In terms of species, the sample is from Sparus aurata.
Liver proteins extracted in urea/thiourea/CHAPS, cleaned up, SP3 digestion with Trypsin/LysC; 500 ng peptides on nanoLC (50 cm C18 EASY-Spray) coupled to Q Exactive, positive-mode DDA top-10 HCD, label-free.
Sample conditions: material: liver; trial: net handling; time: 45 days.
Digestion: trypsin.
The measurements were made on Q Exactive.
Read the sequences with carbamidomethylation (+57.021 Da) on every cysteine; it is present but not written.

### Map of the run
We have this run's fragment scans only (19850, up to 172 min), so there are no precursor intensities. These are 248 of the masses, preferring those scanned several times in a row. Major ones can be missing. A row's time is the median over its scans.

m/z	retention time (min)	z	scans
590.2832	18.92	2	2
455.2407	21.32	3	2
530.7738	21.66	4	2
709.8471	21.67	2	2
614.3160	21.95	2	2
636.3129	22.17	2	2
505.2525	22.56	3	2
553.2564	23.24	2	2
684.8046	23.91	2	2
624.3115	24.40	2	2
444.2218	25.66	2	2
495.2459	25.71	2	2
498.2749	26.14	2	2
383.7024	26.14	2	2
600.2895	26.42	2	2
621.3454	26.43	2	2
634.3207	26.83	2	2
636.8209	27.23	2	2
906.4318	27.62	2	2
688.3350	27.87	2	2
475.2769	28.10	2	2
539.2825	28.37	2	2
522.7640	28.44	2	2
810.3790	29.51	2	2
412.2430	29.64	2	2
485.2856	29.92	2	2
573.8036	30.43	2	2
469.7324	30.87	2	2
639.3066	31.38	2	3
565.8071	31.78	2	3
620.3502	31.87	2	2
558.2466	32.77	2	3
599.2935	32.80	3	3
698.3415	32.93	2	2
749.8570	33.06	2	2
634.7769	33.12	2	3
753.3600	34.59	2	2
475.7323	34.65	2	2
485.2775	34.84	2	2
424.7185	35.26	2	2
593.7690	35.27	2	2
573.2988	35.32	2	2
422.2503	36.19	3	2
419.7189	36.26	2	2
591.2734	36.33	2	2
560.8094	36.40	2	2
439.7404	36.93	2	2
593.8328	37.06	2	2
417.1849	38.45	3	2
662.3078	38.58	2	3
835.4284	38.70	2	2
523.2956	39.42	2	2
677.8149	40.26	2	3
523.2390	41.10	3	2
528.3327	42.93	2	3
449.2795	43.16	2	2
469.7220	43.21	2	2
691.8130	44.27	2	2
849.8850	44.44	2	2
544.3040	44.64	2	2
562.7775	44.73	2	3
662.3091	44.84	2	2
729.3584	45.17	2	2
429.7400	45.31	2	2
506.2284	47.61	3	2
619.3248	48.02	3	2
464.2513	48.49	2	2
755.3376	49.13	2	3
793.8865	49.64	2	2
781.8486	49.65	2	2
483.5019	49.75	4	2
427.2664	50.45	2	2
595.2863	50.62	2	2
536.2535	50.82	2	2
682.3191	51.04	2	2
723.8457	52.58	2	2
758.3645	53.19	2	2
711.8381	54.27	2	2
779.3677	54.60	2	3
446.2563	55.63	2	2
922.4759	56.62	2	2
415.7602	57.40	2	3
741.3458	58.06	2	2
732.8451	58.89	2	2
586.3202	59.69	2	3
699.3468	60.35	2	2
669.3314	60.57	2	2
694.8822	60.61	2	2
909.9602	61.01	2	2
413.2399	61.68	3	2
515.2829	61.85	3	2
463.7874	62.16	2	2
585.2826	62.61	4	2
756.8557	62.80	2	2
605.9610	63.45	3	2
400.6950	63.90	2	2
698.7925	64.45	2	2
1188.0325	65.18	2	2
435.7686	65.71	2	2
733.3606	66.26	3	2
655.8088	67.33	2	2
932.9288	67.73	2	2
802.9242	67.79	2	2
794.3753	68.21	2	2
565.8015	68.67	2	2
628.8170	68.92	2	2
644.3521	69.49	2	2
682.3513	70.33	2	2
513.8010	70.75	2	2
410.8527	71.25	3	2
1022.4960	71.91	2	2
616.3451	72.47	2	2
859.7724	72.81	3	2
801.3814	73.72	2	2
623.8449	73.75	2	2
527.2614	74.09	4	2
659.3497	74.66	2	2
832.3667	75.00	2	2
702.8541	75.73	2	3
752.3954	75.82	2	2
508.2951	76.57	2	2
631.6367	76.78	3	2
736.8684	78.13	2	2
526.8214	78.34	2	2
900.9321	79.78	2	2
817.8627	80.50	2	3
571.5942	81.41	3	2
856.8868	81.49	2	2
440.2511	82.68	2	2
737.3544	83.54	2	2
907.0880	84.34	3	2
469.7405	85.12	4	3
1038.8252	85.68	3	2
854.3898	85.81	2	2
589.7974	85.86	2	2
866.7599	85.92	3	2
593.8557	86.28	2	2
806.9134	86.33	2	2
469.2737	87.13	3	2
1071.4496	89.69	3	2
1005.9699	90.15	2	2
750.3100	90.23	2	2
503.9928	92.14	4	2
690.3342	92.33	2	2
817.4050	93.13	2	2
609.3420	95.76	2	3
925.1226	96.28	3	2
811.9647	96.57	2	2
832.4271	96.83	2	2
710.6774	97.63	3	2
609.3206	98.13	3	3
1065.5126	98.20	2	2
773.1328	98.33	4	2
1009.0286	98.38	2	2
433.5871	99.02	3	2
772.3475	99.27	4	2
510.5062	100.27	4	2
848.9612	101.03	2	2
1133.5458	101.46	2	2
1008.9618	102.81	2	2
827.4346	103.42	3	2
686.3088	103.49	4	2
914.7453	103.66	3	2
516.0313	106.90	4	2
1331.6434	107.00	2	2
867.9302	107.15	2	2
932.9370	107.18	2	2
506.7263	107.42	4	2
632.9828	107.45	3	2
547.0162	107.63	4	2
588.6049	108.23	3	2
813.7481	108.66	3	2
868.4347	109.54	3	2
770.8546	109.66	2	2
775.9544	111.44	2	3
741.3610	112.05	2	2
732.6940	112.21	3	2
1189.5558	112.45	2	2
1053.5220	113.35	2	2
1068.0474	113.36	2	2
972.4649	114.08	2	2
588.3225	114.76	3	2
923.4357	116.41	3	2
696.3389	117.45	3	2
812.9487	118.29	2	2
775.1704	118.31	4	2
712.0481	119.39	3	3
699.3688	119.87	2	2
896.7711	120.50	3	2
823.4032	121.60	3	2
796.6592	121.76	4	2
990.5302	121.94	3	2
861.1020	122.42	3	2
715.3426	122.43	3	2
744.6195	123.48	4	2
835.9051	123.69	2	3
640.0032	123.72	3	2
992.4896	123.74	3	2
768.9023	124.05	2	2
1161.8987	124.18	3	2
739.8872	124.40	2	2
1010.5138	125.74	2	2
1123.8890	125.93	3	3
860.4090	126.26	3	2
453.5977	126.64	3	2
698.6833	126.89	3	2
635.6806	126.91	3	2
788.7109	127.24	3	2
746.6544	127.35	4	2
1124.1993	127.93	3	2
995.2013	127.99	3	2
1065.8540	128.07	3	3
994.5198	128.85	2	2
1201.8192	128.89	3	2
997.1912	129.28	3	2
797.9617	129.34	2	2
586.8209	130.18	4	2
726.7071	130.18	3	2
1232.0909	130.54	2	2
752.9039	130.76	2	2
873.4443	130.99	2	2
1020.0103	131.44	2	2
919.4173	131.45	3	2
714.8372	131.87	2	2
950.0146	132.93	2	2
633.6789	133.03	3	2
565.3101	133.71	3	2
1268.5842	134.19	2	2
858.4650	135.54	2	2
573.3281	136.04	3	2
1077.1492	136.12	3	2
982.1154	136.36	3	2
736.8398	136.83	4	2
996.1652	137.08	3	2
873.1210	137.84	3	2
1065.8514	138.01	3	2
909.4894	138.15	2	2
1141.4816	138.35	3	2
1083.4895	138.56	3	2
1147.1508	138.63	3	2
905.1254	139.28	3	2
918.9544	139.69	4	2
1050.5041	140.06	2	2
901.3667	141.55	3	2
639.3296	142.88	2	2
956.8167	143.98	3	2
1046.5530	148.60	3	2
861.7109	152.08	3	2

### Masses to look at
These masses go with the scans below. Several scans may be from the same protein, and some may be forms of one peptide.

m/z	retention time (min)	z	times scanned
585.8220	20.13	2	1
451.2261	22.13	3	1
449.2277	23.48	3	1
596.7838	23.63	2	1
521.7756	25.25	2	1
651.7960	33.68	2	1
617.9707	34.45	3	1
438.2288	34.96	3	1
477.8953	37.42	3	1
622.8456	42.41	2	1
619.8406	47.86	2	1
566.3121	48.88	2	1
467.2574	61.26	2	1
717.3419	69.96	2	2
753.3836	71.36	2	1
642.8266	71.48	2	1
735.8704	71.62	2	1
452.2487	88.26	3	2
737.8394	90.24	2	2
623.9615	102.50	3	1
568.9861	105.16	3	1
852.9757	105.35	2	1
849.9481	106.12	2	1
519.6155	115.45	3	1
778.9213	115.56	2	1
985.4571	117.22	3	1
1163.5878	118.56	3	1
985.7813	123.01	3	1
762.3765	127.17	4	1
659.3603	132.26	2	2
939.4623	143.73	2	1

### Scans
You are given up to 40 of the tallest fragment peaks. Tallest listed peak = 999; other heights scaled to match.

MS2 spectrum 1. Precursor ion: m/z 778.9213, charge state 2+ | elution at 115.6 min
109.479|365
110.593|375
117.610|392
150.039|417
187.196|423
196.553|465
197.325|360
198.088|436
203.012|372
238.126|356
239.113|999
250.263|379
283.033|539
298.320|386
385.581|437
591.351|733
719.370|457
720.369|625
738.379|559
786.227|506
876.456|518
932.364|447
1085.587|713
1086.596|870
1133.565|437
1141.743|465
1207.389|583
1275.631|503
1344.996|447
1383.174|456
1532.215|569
Fragment annotation: 239.113 b2 | 591.351 y5
Potential peptides:
1. THLDLSGELPSFLK (weak, 60%)
2. something unlisted (weak, 40%)

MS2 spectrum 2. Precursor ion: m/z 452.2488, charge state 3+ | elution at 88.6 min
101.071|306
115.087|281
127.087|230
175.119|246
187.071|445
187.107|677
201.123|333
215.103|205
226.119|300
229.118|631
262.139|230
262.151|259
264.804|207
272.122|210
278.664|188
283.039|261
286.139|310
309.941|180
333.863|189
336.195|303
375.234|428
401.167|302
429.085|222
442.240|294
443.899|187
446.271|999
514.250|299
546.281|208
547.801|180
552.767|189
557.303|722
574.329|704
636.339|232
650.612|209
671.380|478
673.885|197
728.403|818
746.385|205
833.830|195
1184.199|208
Fragment annotation: 446.271 y4 | 728.403 y7 | 557.303 y5-NH3 | 574.329 y5 | 187.107 DV-CO internal | 229.118 b2 | 671.380 y6 | 187.071 GE internal | 375.234 y3 | 201.123 a2 | 286.139 VGE internal | 101.071 immonium Q | 336.195 y6^2 | 401.167 DVGE internal | 226.119 PQ internal | 514.250 b5 | 262.151 y2 | 175.119 y1 | 272.122 DVG internal | 215.103 DV internal | 278.664 y5-H2O^2
Potential peptides:
1. IDVGEIGPQALSR (very strong, 99%)

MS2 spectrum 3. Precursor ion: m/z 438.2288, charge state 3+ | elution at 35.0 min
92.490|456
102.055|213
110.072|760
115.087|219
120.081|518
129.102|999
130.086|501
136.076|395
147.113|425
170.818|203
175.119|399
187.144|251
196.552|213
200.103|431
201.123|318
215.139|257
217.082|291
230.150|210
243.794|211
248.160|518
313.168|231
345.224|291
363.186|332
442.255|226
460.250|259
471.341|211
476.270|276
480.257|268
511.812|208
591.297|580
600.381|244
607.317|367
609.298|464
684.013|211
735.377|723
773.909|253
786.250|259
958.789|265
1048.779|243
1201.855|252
Fragment annotation: 129.102 y1-H2O | 110.072 immonium H | 591.297 y5 | 248.160 y2 | 130.086 y1-NH3 | 609.298 b5 | 147.113 y1 | 363.186 y3 | 480.257 b4 | 215.139 b2 | 187.144 a2 | 102.055 immonium E | 230.150 y2-H2O
Potential peptides:
1. TLHQEILDDTK (very strong, 98%)

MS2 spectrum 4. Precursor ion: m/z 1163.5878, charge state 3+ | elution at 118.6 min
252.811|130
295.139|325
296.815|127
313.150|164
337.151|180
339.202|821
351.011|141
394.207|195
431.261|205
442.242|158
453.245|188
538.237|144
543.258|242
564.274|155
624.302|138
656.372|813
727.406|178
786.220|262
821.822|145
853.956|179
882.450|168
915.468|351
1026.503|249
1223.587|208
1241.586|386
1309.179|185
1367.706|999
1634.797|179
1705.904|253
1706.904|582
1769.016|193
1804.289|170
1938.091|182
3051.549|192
Fragment annotation: 1367.706 y14 | 339.202 QPL internal | 656.372 y7 | 1241.586 b12 | 915.468 y10 | 295.139 b3-H2O | 1705.904 y17 | 1026.503 y11-NH3 | 543.258 PQSVM internal | 1223.587 b12-H2O | 431.261 y5 | 453.245 PLQN internal | 1634.797 b16-H2O | 727.406 y8 | 313.150 b3
Potential peptides:
1. SQPLQNMGGSLQPQSVMPLQPVQQGMAPQGVGAK (weak, 60%)
2. something unlisted (weak, 40%)

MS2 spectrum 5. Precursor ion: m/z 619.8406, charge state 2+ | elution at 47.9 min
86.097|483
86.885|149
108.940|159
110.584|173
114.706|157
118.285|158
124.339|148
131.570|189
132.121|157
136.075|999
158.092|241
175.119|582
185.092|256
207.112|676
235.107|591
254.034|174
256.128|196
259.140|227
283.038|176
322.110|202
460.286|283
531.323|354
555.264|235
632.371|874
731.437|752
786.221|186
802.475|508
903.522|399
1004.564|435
Fragment annotation: 136.075 immonium Y | 632.371 y6 | 731.437 y7 | 207.112 a2 | 235.107 b2 | 175.119 y1 | 802.475 y8 | 1004.564 y10 | 903.522 y9 | 531.323 y5 | 460.286 y4 | 158.092 y1-NH3
Potential peptides:
1. YATTAVTASVVR (very strong, 99%)

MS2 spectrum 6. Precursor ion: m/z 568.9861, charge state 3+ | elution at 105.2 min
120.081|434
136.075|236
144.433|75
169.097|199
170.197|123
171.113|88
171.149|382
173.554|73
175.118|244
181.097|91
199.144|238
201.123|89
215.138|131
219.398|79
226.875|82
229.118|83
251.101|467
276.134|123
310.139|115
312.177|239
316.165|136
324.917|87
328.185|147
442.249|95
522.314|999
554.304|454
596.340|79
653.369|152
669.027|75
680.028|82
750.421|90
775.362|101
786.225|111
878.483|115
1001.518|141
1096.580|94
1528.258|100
Fragment annotation: 522.314 y4 | 120.081 immonium F | 171.149 a2 | 175.118 y1 | 199.144 b2 | 169.097 AP internal | 328.185 b3 | 316.165 PAF internal | 276.134 FQ internal | 878.483 y7 | 1096.580 y9 | 750.421 y6 | 201.123 VE-CO internal | 229.118 VE internal
Potential peptides:
1. VVEIAPAFQLDPHLR (very strong, 98%)

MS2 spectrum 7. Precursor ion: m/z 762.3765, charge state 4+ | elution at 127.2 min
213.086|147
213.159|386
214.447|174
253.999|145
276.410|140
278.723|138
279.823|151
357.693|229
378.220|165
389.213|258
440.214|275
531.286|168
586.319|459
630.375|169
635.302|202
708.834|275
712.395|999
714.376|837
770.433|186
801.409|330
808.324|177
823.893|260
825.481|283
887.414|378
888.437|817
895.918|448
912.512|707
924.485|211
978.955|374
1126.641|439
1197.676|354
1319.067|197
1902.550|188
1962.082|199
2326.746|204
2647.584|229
Fragment annotation: 714.376 y6 | 888.437 y8 | 895.918 b16^2 | 978.955 b18-H2O^2 | 801.409 y7 | 440.214 PDLN internal | 708.834 b12^2 | 823.893 b14^2 | 389.213 y3 | 357.693 y6^2 | 635.302 b11^2
Potential peptides:
1. EFGVHFLSQSHFMVGSPSALSSPDLNQK (strong, 90%)

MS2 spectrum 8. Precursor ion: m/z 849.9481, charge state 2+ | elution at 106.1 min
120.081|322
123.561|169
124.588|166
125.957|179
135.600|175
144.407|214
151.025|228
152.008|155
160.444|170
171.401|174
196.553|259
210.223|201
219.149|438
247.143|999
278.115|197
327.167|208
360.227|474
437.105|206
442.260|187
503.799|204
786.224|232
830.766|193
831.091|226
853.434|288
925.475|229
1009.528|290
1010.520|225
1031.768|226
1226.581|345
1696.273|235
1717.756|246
Fragment annotation: 247.143 b2 | 360.227 b3 | 219.149 a2 | 1226.581 y13 | 120.081 immonium F | 1009.528 y11 | 853.434 y9 | 278.115 GYG internal
Potential peptides:
1. VFLLGCGVSTGYGAAVK (strong, 90%)

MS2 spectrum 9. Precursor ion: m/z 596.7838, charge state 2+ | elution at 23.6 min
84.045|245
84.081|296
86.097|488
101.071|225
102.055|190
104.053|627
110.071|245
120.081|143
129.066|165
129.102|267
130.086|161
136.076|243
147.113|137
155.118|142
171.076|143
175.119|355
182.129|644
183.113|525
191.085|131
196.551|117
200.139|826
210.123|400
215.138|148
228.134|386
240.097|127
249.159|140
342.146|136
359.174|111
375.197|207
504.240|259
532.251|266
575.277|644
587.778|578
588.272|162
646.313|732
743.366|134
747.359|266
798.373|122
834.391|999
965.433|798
Fragment annotation: 834.391 y8 | 200.139 a2 | 965.433 y9 | 646.313 y6 | 575.277 y5 | 104.053 immonium M | 587.778 parent-H2O^2 | 210.123 b2-H2O | 228.134 b2 | 175.119 y1 | 747.359 y7 | 504.240 y4 | 84.045 immonium E-H2O | 101.071 a1 | 375.197 y3 | 102.055 immonium E | 588.272 parent-NH3^2 | 342.146 b3-NH3 | 359.174 b3
Potential peptides:
1. QVMSTAAEAER (very strong, 99%)

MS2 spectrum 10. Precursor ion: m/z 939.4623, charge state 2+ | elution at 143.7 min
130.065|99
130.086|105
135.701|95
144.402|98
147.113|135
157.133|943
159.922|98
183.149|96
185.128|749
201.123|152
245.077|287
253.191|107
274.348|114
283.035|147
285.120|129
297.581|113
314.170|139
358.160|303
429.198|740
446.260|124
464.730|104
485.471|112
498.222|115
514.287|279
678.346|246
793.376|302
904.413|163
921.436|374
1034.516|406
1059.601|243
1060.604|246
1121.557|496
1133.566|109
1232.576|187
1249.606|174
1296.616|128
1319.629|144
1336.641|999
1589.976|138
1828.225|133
Fragment annotation: 1336.641 y12 | 157.133 a2 | 185.128 b2 | 429.198 b4 | 1121.557 y10 | 1034.516 y9 | 921.436 y8 | 358.160 LED internal | 793.376 y7 | 245.077 ED internal | 678.346 y6 | 1232.576 y11-NH3 | 1249.606 y11 | 904.413 y8-NH3 | 201.123 IS internal | 314.170 b3 | 147.113 y1 | 446.260 y4 | 130.086 y1-NH3
Potential peptides:
1. ALEDISQSIQDMTDALK (very strong, 99%)

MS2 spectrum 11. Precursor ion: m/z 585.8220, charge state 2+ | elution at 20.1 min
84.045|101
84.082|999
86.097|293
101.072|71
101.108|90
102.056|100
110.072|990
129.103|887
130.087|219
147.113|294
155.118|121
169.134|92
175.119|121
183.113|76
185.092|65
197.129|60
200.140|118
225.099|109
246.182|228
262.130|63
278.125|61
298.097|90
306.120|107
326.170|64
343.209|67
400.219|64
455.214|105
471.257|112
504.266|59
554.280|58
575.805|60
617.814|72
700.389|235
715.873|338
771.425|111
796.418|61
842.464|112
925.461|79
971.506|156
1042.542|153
Fragment annotation: 84.082 immonium K-NH3 | 129.103 y1-H2O | 147.113 y1 | 700.389 y6 | 246.182 y2 | 130.087 y1-NH3 | 971.506 y9 | 1042.542 y10 | 200.140 b2 | 471.257 b5 | 842.464 y8 | 771.425 y7 | 455.214 PVEE internal | 84.045 immonium E-H2O | 102.056 immonium E | 101.108 a1 | 925.461 b9 | 183.113 b2-NH3 | 326.170 PVE internal | 400.219 b4 | 796.418 b8 | 504.266 y4 | 554.280 PVEEV internal
Potential peptides:
1. KAEAAPVEEVK (very strong, 99%)

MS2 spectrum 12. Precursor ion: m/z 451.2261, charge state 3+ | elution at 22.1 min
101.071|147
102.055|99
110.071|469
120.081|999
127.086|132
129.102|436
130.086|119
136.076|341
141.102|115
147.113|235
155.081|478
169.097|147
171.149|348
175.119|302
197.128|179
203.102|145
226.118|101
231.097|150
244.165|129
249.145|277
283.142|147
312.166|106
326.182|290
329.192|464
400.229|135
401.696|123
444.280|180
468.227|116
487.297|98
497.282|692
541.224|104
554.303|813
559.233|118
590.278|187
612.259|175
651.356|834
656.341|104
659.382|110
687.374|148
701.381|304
Fragment annotation: 651.356 y7 | 554.303 y6 | 497.282 y5 | 155.081 PG internal | 329.192 y3 | 175.119 y1 | 326.182 y7^2 | 249.145 y5^2 | 612.259 b7-H2O | 231.097 b2 | 169.097 AP internal | 203.102 a2 | 400.229 y4 | 127.086 PG-CO internal | 559.233 b6 | 141.102 AP-CO internal | 312.166 y3-NH3 | 541.224 b6-H2O | 226.118 APG internal | 102.055 immonium E
Potential peptides:
1. TEEAGAAAPGPAPGR (very strong, 99%)

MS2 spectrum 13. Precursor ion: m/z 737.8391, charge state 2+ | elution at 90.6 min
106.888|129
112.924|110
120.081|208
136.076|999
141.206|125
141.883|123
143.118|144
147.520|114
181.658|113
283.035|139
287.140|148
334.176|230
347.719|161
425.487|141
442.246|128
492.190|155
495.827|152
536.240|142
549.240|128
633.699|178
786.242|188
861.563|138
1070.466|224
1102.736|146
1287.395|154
Fragment annotation: 136.076 immonium Y | 334.176 b3 | 1070.466 y9 | 120.081 immonium F | 143.118 a2
Potential peptides:
1. GLYAPFDCTATMK (weak, 60%)
2. something unlisted (weak, 40%)

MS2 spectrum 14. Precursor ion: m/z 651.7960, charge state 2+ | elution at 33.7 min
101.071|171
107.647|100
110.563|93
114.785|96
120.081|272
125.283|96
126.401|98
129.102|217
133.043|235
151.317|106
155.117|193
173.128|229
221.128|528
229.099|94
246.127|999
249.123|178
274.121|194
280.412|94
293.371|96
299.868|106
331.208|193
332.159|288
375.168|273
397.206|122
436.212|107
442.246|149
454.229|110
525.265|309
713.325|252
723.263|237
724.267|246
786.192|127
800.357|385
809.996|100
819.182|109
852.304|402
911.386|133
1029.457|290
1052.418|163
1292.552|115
Fragment annotation: 246.127 a2 | 800.357 y8 | 525.265 y5 | 1029.457 y10 | 375.168 b3 | 713.325 y7 | 133.043 a1 | 129.102 y1-H2O | 274.121 b2 | 101.071 immonium Q | 911.386 y9-NH3 | 397.206 y3 | 454.229 y4 | 436.212 y4-H2O
Potential peptides:
1. CLTQSGMAGSYK (very strong, 99%)

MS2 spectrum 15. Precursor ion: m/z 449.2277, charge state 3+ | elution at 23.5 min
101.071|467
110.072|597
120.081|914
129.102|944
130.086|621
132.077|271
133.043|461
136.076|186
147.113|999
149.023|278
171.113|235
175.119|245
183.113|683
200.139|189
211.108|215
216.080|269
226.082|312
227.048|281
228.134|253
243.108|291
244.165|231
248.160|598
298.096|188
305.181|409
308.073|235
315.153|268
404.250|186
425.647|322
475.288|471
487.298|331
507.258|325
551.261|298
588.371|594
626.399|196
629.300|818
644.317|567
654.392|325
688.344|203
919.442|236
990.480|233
Fragment annotation: 147.113 y1 | 129.102 y1-H2O | 120.081 immonium F | 130.086 y1-NH3 | 248.160 y2 | 110.072 immonium H | 644.317 y5 | 101.071 immonium Q | 133.043 immonium C(cam) | 507.258 y4 | 551.261 y9-NH3^2 | 228.134 b2 | 919.442 y7 | 990.480 y8 | 211.108 b2-NH3 | 200.139 a2
Potential peptides:
1. LNQAFQHCVTK (very strong, 99%)

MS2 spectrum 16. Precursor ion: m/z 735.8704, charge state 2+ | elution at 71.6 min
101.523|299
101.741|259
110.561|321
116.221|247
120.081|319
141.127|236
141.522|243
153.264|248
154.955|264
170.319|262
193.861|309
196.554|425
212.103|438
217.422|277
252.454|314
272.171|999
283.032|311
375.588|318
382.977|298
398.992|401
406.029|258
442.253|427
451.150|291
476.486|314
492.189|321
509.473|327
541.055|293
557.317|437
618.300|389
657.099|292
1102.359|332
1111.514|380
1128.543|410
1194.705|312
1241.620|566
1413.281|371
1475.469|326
Fragment annotation: 272.171 y2 | 1241.620 y10 | 212.103 b2-H2O | 557.317 y4 | 1128.543 y9 | 1111.514 y9-NH3
Potential peptides:
1. QTLANEQEWVPR (strong, 90%)

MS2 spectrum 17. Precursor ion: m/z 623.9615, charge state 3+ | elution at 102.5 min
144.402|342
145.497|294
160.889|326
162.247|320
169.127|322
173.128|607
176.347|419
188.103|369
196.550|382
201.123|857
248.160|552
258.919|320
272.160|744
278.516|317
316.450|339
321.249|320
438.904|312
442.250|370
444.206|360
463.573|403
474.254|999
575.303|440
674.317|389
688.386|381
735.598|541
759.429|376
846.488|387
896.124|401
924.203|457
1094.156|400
Fragment annotation: 474.254 y4 | 248.160 y2 | 575.303 y5 | 674.317 b6-H2O | 688.386 y6 | 759.429 y7 | 188.103 a2
Potential peptides:
1. QSDFLTVCCALTPETK (strong, 90%)

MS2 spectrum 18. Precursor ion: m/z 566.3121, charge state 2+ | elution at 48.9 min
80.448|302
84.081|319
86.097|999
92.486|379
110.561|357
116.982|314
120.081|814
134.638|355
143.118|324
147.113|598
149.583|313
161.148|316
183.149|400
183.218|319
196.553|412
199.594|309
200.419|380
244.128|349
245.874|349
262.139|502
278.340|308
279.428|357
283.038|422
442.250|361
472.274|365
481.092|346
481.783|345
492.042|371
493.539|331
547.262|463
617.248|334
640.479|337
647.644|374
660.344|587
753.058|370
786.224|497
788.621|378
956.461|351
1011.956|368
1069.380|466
Fragment annotation: 86.097 immonium L/I | 120.081 immonium F | 147.113 y1 | 660.344 b5 | 262.139 y2 | 547.262 b4 | 472.274 y4 | 244.128 y2-H2O | 84.081 immonium K-NH3
Potential peptides:
1. RQDFIPLDK (very strong, 99%)

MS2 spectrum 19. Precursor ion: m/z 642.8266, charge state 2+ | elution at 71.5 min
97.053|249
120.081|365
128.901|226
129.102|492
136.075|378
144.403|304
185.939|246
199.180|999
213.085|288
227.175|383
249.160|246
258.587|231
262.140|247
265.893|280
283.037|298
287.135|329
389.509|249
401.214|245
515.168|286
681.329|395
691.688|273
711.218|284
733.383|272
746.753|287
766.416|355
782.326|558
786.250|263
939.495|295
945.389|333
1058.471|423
Fragment annotation: 199.180 a2 | 782.326 y6 | 1058.471 y8 | 227.175 b2 | 136.075 immonium Y | 945.389 y7
Potential peptides:
1. ILLYTNTCMR (strong, 90%)

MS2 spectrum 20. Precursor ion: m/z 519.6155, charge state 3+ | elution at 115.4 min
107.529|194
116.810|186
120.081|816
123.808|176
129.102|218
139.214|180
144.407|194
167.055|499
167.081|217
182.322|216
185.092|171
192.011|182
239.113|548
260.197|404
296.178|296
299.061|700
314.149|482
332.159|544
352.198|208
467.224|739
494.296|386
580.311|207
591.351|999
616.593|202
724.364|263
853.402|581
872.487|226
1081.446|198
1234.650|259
Fragment annotation: 591.351 y5 | 120.081 immonium F | 467.224 b4 | 853.402 b8 | 239.113 b2 | 332.159 PSF internal | 314.149 PSF-H2O internal | 260.197 y2 | 494.296 y4 | 296.178 y5^2 | 724.364 b7 | 872.487 y8-H2O | 129.102 y1-H2O | 167.081 PS-H2O internal | 352.198 b3 | 580.311 b5 | 185.092 PS internal
Potential peptides:
1. THLDLSGELPSFLK (very strong, 99%)

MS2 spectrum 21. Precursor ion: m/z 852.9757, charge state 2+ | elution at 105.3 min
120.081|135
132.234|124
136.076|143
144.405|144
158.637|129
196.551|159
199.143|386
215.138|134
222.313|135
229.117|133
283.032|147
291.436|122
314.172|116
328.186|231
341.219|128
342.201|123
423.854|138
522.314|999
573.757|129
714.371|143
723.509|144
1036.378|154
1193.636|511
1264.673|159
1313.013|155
The same neutral mass as scan 6, in a different charge state and at about the same time. Recurring here: that scan's b2, b3 and y4.
Fragment annotation: 522.314 y4 | 1193.636 y10 | 199.143 b2 | 328.186 b3 | 1264.673 y11 | 120.081 immonium F | 229.117 VE internal | 342.201 VEI internal | 314.172 EIA internal
Potential peptides:
1. VVEIAPAFQLDPHLR (strong, 90%)

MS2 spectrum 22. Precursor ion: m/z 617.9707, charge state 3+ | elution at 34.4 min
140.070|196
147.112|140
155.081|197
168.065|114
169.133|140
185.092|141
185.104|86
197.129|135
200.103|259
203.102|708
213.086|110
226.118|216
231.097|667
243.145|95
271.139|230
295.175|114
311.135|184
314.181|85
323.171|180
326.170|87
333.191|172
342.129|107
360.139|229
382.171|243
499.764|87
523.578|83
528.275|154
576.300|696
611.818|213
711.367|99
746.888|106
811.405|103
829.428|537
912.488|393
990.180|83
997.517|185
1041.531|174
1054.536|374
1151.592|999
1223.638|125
Relative to scan 12, the neutral mass is about 500.23 Da heavier. Shared peaks include that scan's b2. Shifted by that mass, divided by the ion's charge: that scan's y3 to 829.428 (y7 here), y5 to 997.517 (y9 here), y6 to 1054.536 (y10 here), y7 to 1151.592 (y11 here), y7^2 to 576.300 (y11^2 here).
Fragment annotation: 1151.592 y11 | 203.102 a2 | 576.300 y11^2 | 231.097 b2 | 829.428 y7 | 1054.536 y10 | 200.103 AGA internal | 271.139 AGAA internal | 360.139 b3 | 226.118 APG internal | 611.818 y12^2 | 155.081 PG internal | 997.517 y9 | 323.171 APGP internal | 333.191 y2 | 147.112 y1 | 213.086 b2-H2O | 342.129 b3-H2O | 746.888 y16^2 | 811.405 y17^2 | 711.367 y15^2
Potential peptides:
1. TEEAGAAAPGPAPGRGEWK (very strong, 99%)

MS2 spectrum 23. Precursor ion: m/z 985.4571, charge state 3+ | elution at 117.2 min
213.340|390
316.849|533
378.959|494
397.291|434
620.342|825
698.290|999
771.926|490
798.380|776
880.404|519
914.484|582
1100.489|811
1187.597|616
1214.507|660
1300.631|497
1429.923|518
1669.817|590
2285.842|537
Fragment annotation: 698.290 b6 | 620.342 y5 | 1100.489 b10 | 798.380 y14-NH3^2 | 1214.507 b11 | 1669.817 y15 | 914.484 y7 | 880.404 b8-H2O | 1300.631 y11
Potential peptides:
1. HTCEGILSMANAGPNTNGSQFFICTVK (strong, 90%)

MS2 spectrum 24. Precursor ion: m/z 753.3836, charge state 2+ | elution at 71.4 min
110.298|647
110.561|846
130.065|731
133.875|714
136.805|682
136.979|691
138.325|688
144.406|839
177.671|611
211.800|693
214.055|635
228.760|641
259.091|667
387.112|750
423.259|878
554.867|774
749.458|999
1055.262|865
Fragment annotation: 749.458 y7 | 423.259 y3 | 259.091 b2
Potential peptides:
1. EEQNQQAIAAYLK (strong, 90%)

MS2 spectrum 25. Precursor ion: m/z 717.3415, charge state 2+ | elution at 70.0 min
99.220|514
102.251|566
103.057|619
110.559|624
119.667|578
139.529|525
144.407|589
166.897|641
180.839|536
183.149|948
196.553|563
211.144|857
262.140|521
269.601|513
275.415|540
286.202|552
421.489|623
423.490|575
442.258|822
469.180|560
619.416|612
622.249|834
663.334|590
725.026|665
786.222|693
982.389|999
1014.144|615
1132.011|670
Fragment annotation: 982.389 y9 | 183.149 a2 | 211.144 b2 | 622.249 y6 | 262.140 y2
Potential peptides:
1. IPLQSLCGGDMDK (moderate, 70%)
2. something unlisted (very weak, 30%)

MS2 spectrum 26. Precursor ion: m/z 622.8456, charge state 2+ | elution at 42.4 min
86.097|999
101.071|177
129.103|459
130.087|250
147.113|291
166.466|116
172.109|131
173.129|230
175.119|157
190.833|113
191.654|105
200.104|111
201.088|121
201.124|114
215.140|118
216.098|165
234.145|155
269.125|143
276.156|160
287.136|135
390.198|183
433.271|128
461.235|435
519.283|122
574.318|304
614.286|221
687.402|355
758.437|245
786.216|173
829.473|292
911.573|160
Fragment annotation: 86.097 immonium L/I | 129.103 y1-H2O | 461.235 y4 | 687.402 y6 | 574.318 y5 | 829.473 y8 | 147.113 y1 | 130.087 y1-NH3 | 758.437 y7 | 173.129 a2 | 390.198 y3 | 216.098 TN internal | 276.156 y2 | 269.125 TNA-H2O internal | 287.136 TNA internal | 201.124 b2
Potential peptides:
1. ISTNAAIIANEK (very strong, 99%)

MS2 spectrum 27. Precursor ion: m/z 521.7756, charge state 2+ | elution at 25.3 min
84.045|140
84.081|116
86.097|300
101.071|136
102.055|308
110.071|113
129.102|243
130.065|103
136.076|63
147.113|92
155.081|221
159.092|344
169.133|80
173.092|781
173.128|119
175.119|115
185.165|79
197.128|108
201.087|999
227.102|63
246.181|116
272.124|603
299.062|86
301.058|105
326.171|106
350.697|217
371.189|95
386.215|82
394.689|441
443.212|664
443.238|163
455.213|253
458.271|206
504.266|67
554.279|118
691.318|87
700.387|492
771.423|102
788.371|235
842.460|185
Compared with scan 11, this peptide measures about 128.09 Da lighter. Shared peaks include scan 11's y1, y2, y4, y6, y7 and y8. Moved by the same mass: that scan's b4 to 272.124 (b3 here).
Fragment annotation: 201.087 b2 | 173.092 a2 | 272.124 b3 | 700.387 y6 | 102.055 immonium E | 455.213 PVEE internal | 129.102 y1-H2O | 350.697 y6^2 | 842.460 y8 | 84.045 immonium E-H2O | 554.279 PVEEV internal | 84.081 immonium K-NH3 | 246.181 y2 | 197.128 PV internal | 326.171 PVE internal | 771.423 y7 | 147.113 y1 | 386.215 y7^2 | 169.133 PV-CO internal | 504.266 y4
Potential peptides:
1. AEAAPVEEVK (very strong, 99%)

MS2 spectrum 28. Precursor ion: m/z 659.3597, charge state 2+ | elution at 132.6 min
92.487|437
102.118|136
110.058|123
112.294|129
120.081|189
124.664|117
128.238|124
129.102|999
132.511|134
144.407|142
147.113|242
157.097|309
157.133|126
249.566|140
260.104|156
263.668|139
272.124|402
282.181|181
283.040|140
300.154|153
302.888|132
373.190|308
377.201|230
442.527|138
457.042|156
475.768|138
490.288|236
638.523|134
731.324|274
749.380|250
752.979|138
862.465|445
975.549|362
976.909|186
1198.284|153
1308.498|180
Fragment annotation: 129.102 a2 | 862.465 y7 | 272.124 b3 | 975.549 y8 | 157.097 b2 | 373.190 LCV internal | 749.380 y6 | 147.113 y1 | 490.288 y4 | 377.201 y3 | 260.104 CV internal | 300.154 DAL internal
Potential peptides:
1. GVDALLCVLTEK (very strong, 99%)

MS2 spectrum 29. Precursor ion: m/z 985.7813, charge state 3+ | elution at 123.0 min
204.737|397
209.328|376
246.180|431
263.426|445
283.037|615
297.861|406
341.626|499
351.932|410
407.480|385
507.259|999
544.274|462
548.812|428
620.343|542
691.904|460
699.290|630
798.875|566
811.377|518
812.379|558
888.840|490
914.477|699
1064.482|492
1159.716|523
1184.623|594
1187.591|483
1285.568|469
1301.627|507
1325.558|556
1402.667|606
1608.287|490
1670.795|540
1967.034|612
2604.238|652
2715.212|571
Against scan 23, the neutral mass is about 0.97 Da heavier. Shared peaks include that scan's y5 and y7. Moved by the same mass: that scan's y11 to 1301.627, y15 to 1670.795.
Fragment annotation: 507.259 y4 | 914.477 y7 | 1402.667 y12 | 798.875 y14-NH3^2 | 1325.558 b13-NH3 | 620.343 y5 | 1670.795 y15 | 811.377 b7 | 1301.627 y11 | 1064.482 y20-NH3^2 | 1285.568 b12 | 246.180 y2
Potential peptides:
1. HTCEGILSMANAGPNTN[+0.9840]GSQFFICTVK (moderate, 65%)
2. HTCEGILSMANAGPNTNGSQ[+0.9840]FFICTVK (very weak, 20%)

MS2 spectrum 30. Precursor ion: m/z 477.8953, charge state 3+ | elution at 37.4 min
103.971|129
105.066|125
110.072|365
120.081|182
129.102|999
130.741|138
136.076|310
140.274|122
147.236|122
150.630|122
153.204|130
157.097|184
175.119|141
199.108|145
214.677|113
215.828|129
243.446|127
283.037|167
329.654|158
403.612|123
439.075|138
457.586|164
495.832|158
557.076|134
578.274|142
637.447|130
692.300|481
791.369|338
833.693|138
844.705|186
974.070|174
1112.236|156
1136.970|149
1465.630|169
Fragment annotation: 129.102 a2 | 692.300 y5 | 110.072 immonium H | 791.369 y6 | 136.076 immonium Y | 157.097 b2 | 175.119 y1
Potential peptides:
1. GVSPYHVVEECR (strong, 90%)

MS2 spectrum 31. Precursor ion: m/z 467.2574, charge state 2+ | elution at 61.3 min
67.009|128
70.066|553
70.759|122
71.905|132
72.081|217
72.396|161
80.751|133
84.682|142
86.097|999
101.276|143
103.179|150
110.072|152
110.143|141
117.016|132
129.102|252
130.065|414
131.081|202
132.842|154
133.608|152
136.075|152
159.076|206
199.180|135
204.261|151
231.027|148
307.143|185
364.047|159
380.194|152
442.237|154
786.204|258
Fragment annotation: 86.097 immonium L/I | 129.102 y1-H2O | 159.076 b2 | 131.081 a2 | 307.143 y2
Potential peptides:
1. SALLELCK (strong, 90%)

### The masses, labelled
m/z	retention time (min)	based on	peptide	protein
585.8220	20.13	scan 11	KAEAAPVEEVK	OCIAD2
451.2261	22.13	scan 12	TEEAGAAAPGPAPGR	OCIAD2
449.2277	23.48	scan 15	LNQAFQHCVTK	ido1
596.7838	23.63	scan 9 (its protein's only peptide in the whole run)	QVMSTAAEAER	ube2r2 (rests on one peptide)
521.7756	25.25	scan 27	AEAAPVEEVK	OCIAD2
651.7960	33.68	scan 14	CLTQSGMAGSYK	sri
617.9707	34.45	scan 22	TEEAGAAAPGPAPGRGEWK	OCIAD2
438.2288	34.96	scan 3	TLHQEILDDTK	ANXA1
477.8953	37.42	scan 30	GVSPYHVVEECR	DNPEP
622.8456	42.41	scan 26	ISTNAAIIANEK	HBE1
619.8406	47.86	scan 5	YATTAVTASVVR	DNPEP
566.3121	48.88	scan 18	RQDFIPLDK	macrod2
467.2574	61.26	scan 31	SALLELCK	ANXA1
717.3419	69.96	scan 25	IPLQSLCGGDMDK (uncertain)	CPNE3, if the peptide is right
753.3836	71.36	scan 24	EEQNQQAIAAYLK	EIF3A
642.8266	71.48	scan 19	ILLYTNTCMR	RTN1
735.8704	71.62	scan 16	QTLANEQEWVPR	trypsin (A0A671UCY9)
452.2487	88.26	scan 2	IDVGEIGPQALSR	HBE1
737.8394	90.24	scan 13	GLYAPFDCTATMK (uncertain)	Pyruvate carboxylase (A0A671YZ76), if the peptide is right
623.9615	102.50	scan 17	QSDFLTVCCALTPETK	grhprb
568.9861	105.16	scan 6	VVEIAPAFQLDPHLR	Pyruvate carboxylase (A0A671YZ76)
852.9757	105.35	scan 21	VVEIAPAFQLDPHLR	Pyruvate carboxylase (A0A671YZ76)
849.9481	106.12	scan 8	VFLLGCGVSTGYGAAVK	Alcohol dehydrogenase 5-like (A0A671YHK2)
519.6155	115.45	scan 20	THLDLSGELPSFLK	ugl
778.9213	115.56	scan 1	THLDLSGELPSFLK (uncertain)	ugl, if the peptide is right
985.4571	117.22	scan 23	HTCEGILSMANAGPNTNGSQFFICTVK	Peptidyl-prolyl cis-trans isomerase (A0A671TNN9)
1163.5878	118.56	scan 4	SQPLQNMGGSLQPQSVMPLQPVQQGMAPQGVGAK (uncertain)	clint1a, if the peptide is right
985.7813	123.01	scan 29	HTCEGILSMANAGPNTN[+0.9840]GSQFFICTVK (site uncertain)	Peptidyl-prolyl cis-trans isomerase (A0A671TNN9)
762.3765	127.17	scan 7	EFGVHFLSQSHFMVGSPSALSSPDLNQK	aspdh
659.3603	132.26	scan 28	GVDALLCVLTEK	grhprb
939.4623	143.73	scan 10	ALEDISQSIQDMTDALK	ido1

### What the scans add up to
- Scans 2 and 26: 2 peptides of Ba1 globin, like (HBE1, A0A671UR14). These scans cover residues 43-55 and 73-84 of its 172 residues.
- Scans 3 and 31: 2 peptides of Annexin (ANXA1, A0A671W6F6). These scans cover residues 204-211 and 346-356 of its 370 residues.
- Scans 5 and 30: 2 peptides of Aspartyl aminopeptidase (DNPEP, A0A671YVA6). These scans cover residues 27-38 and 385-396 of its 479 residues.
- Scans 10 and 15: 2 peptides of Indoleamine 2,3-dioxygenase 1 (ido1, A0A671VJC2). These scans cover residues 198-214 and 324-334 of its 416 residues.
- Scans 11, 12, 22 and 27: 4 peptides of OCIA domain containing 2 (OCIAD2, A0A671YB54). These scans cover residues 14-32 and 162-172 of its 173 residues.
- Scans 17 and 28: 2 peptides of Glyoxylate reductase/hydroxypyruvate reductase (grhprb, A0A671UIE2). These scans cover residues 82-93 and 246-261 of its 366 residues.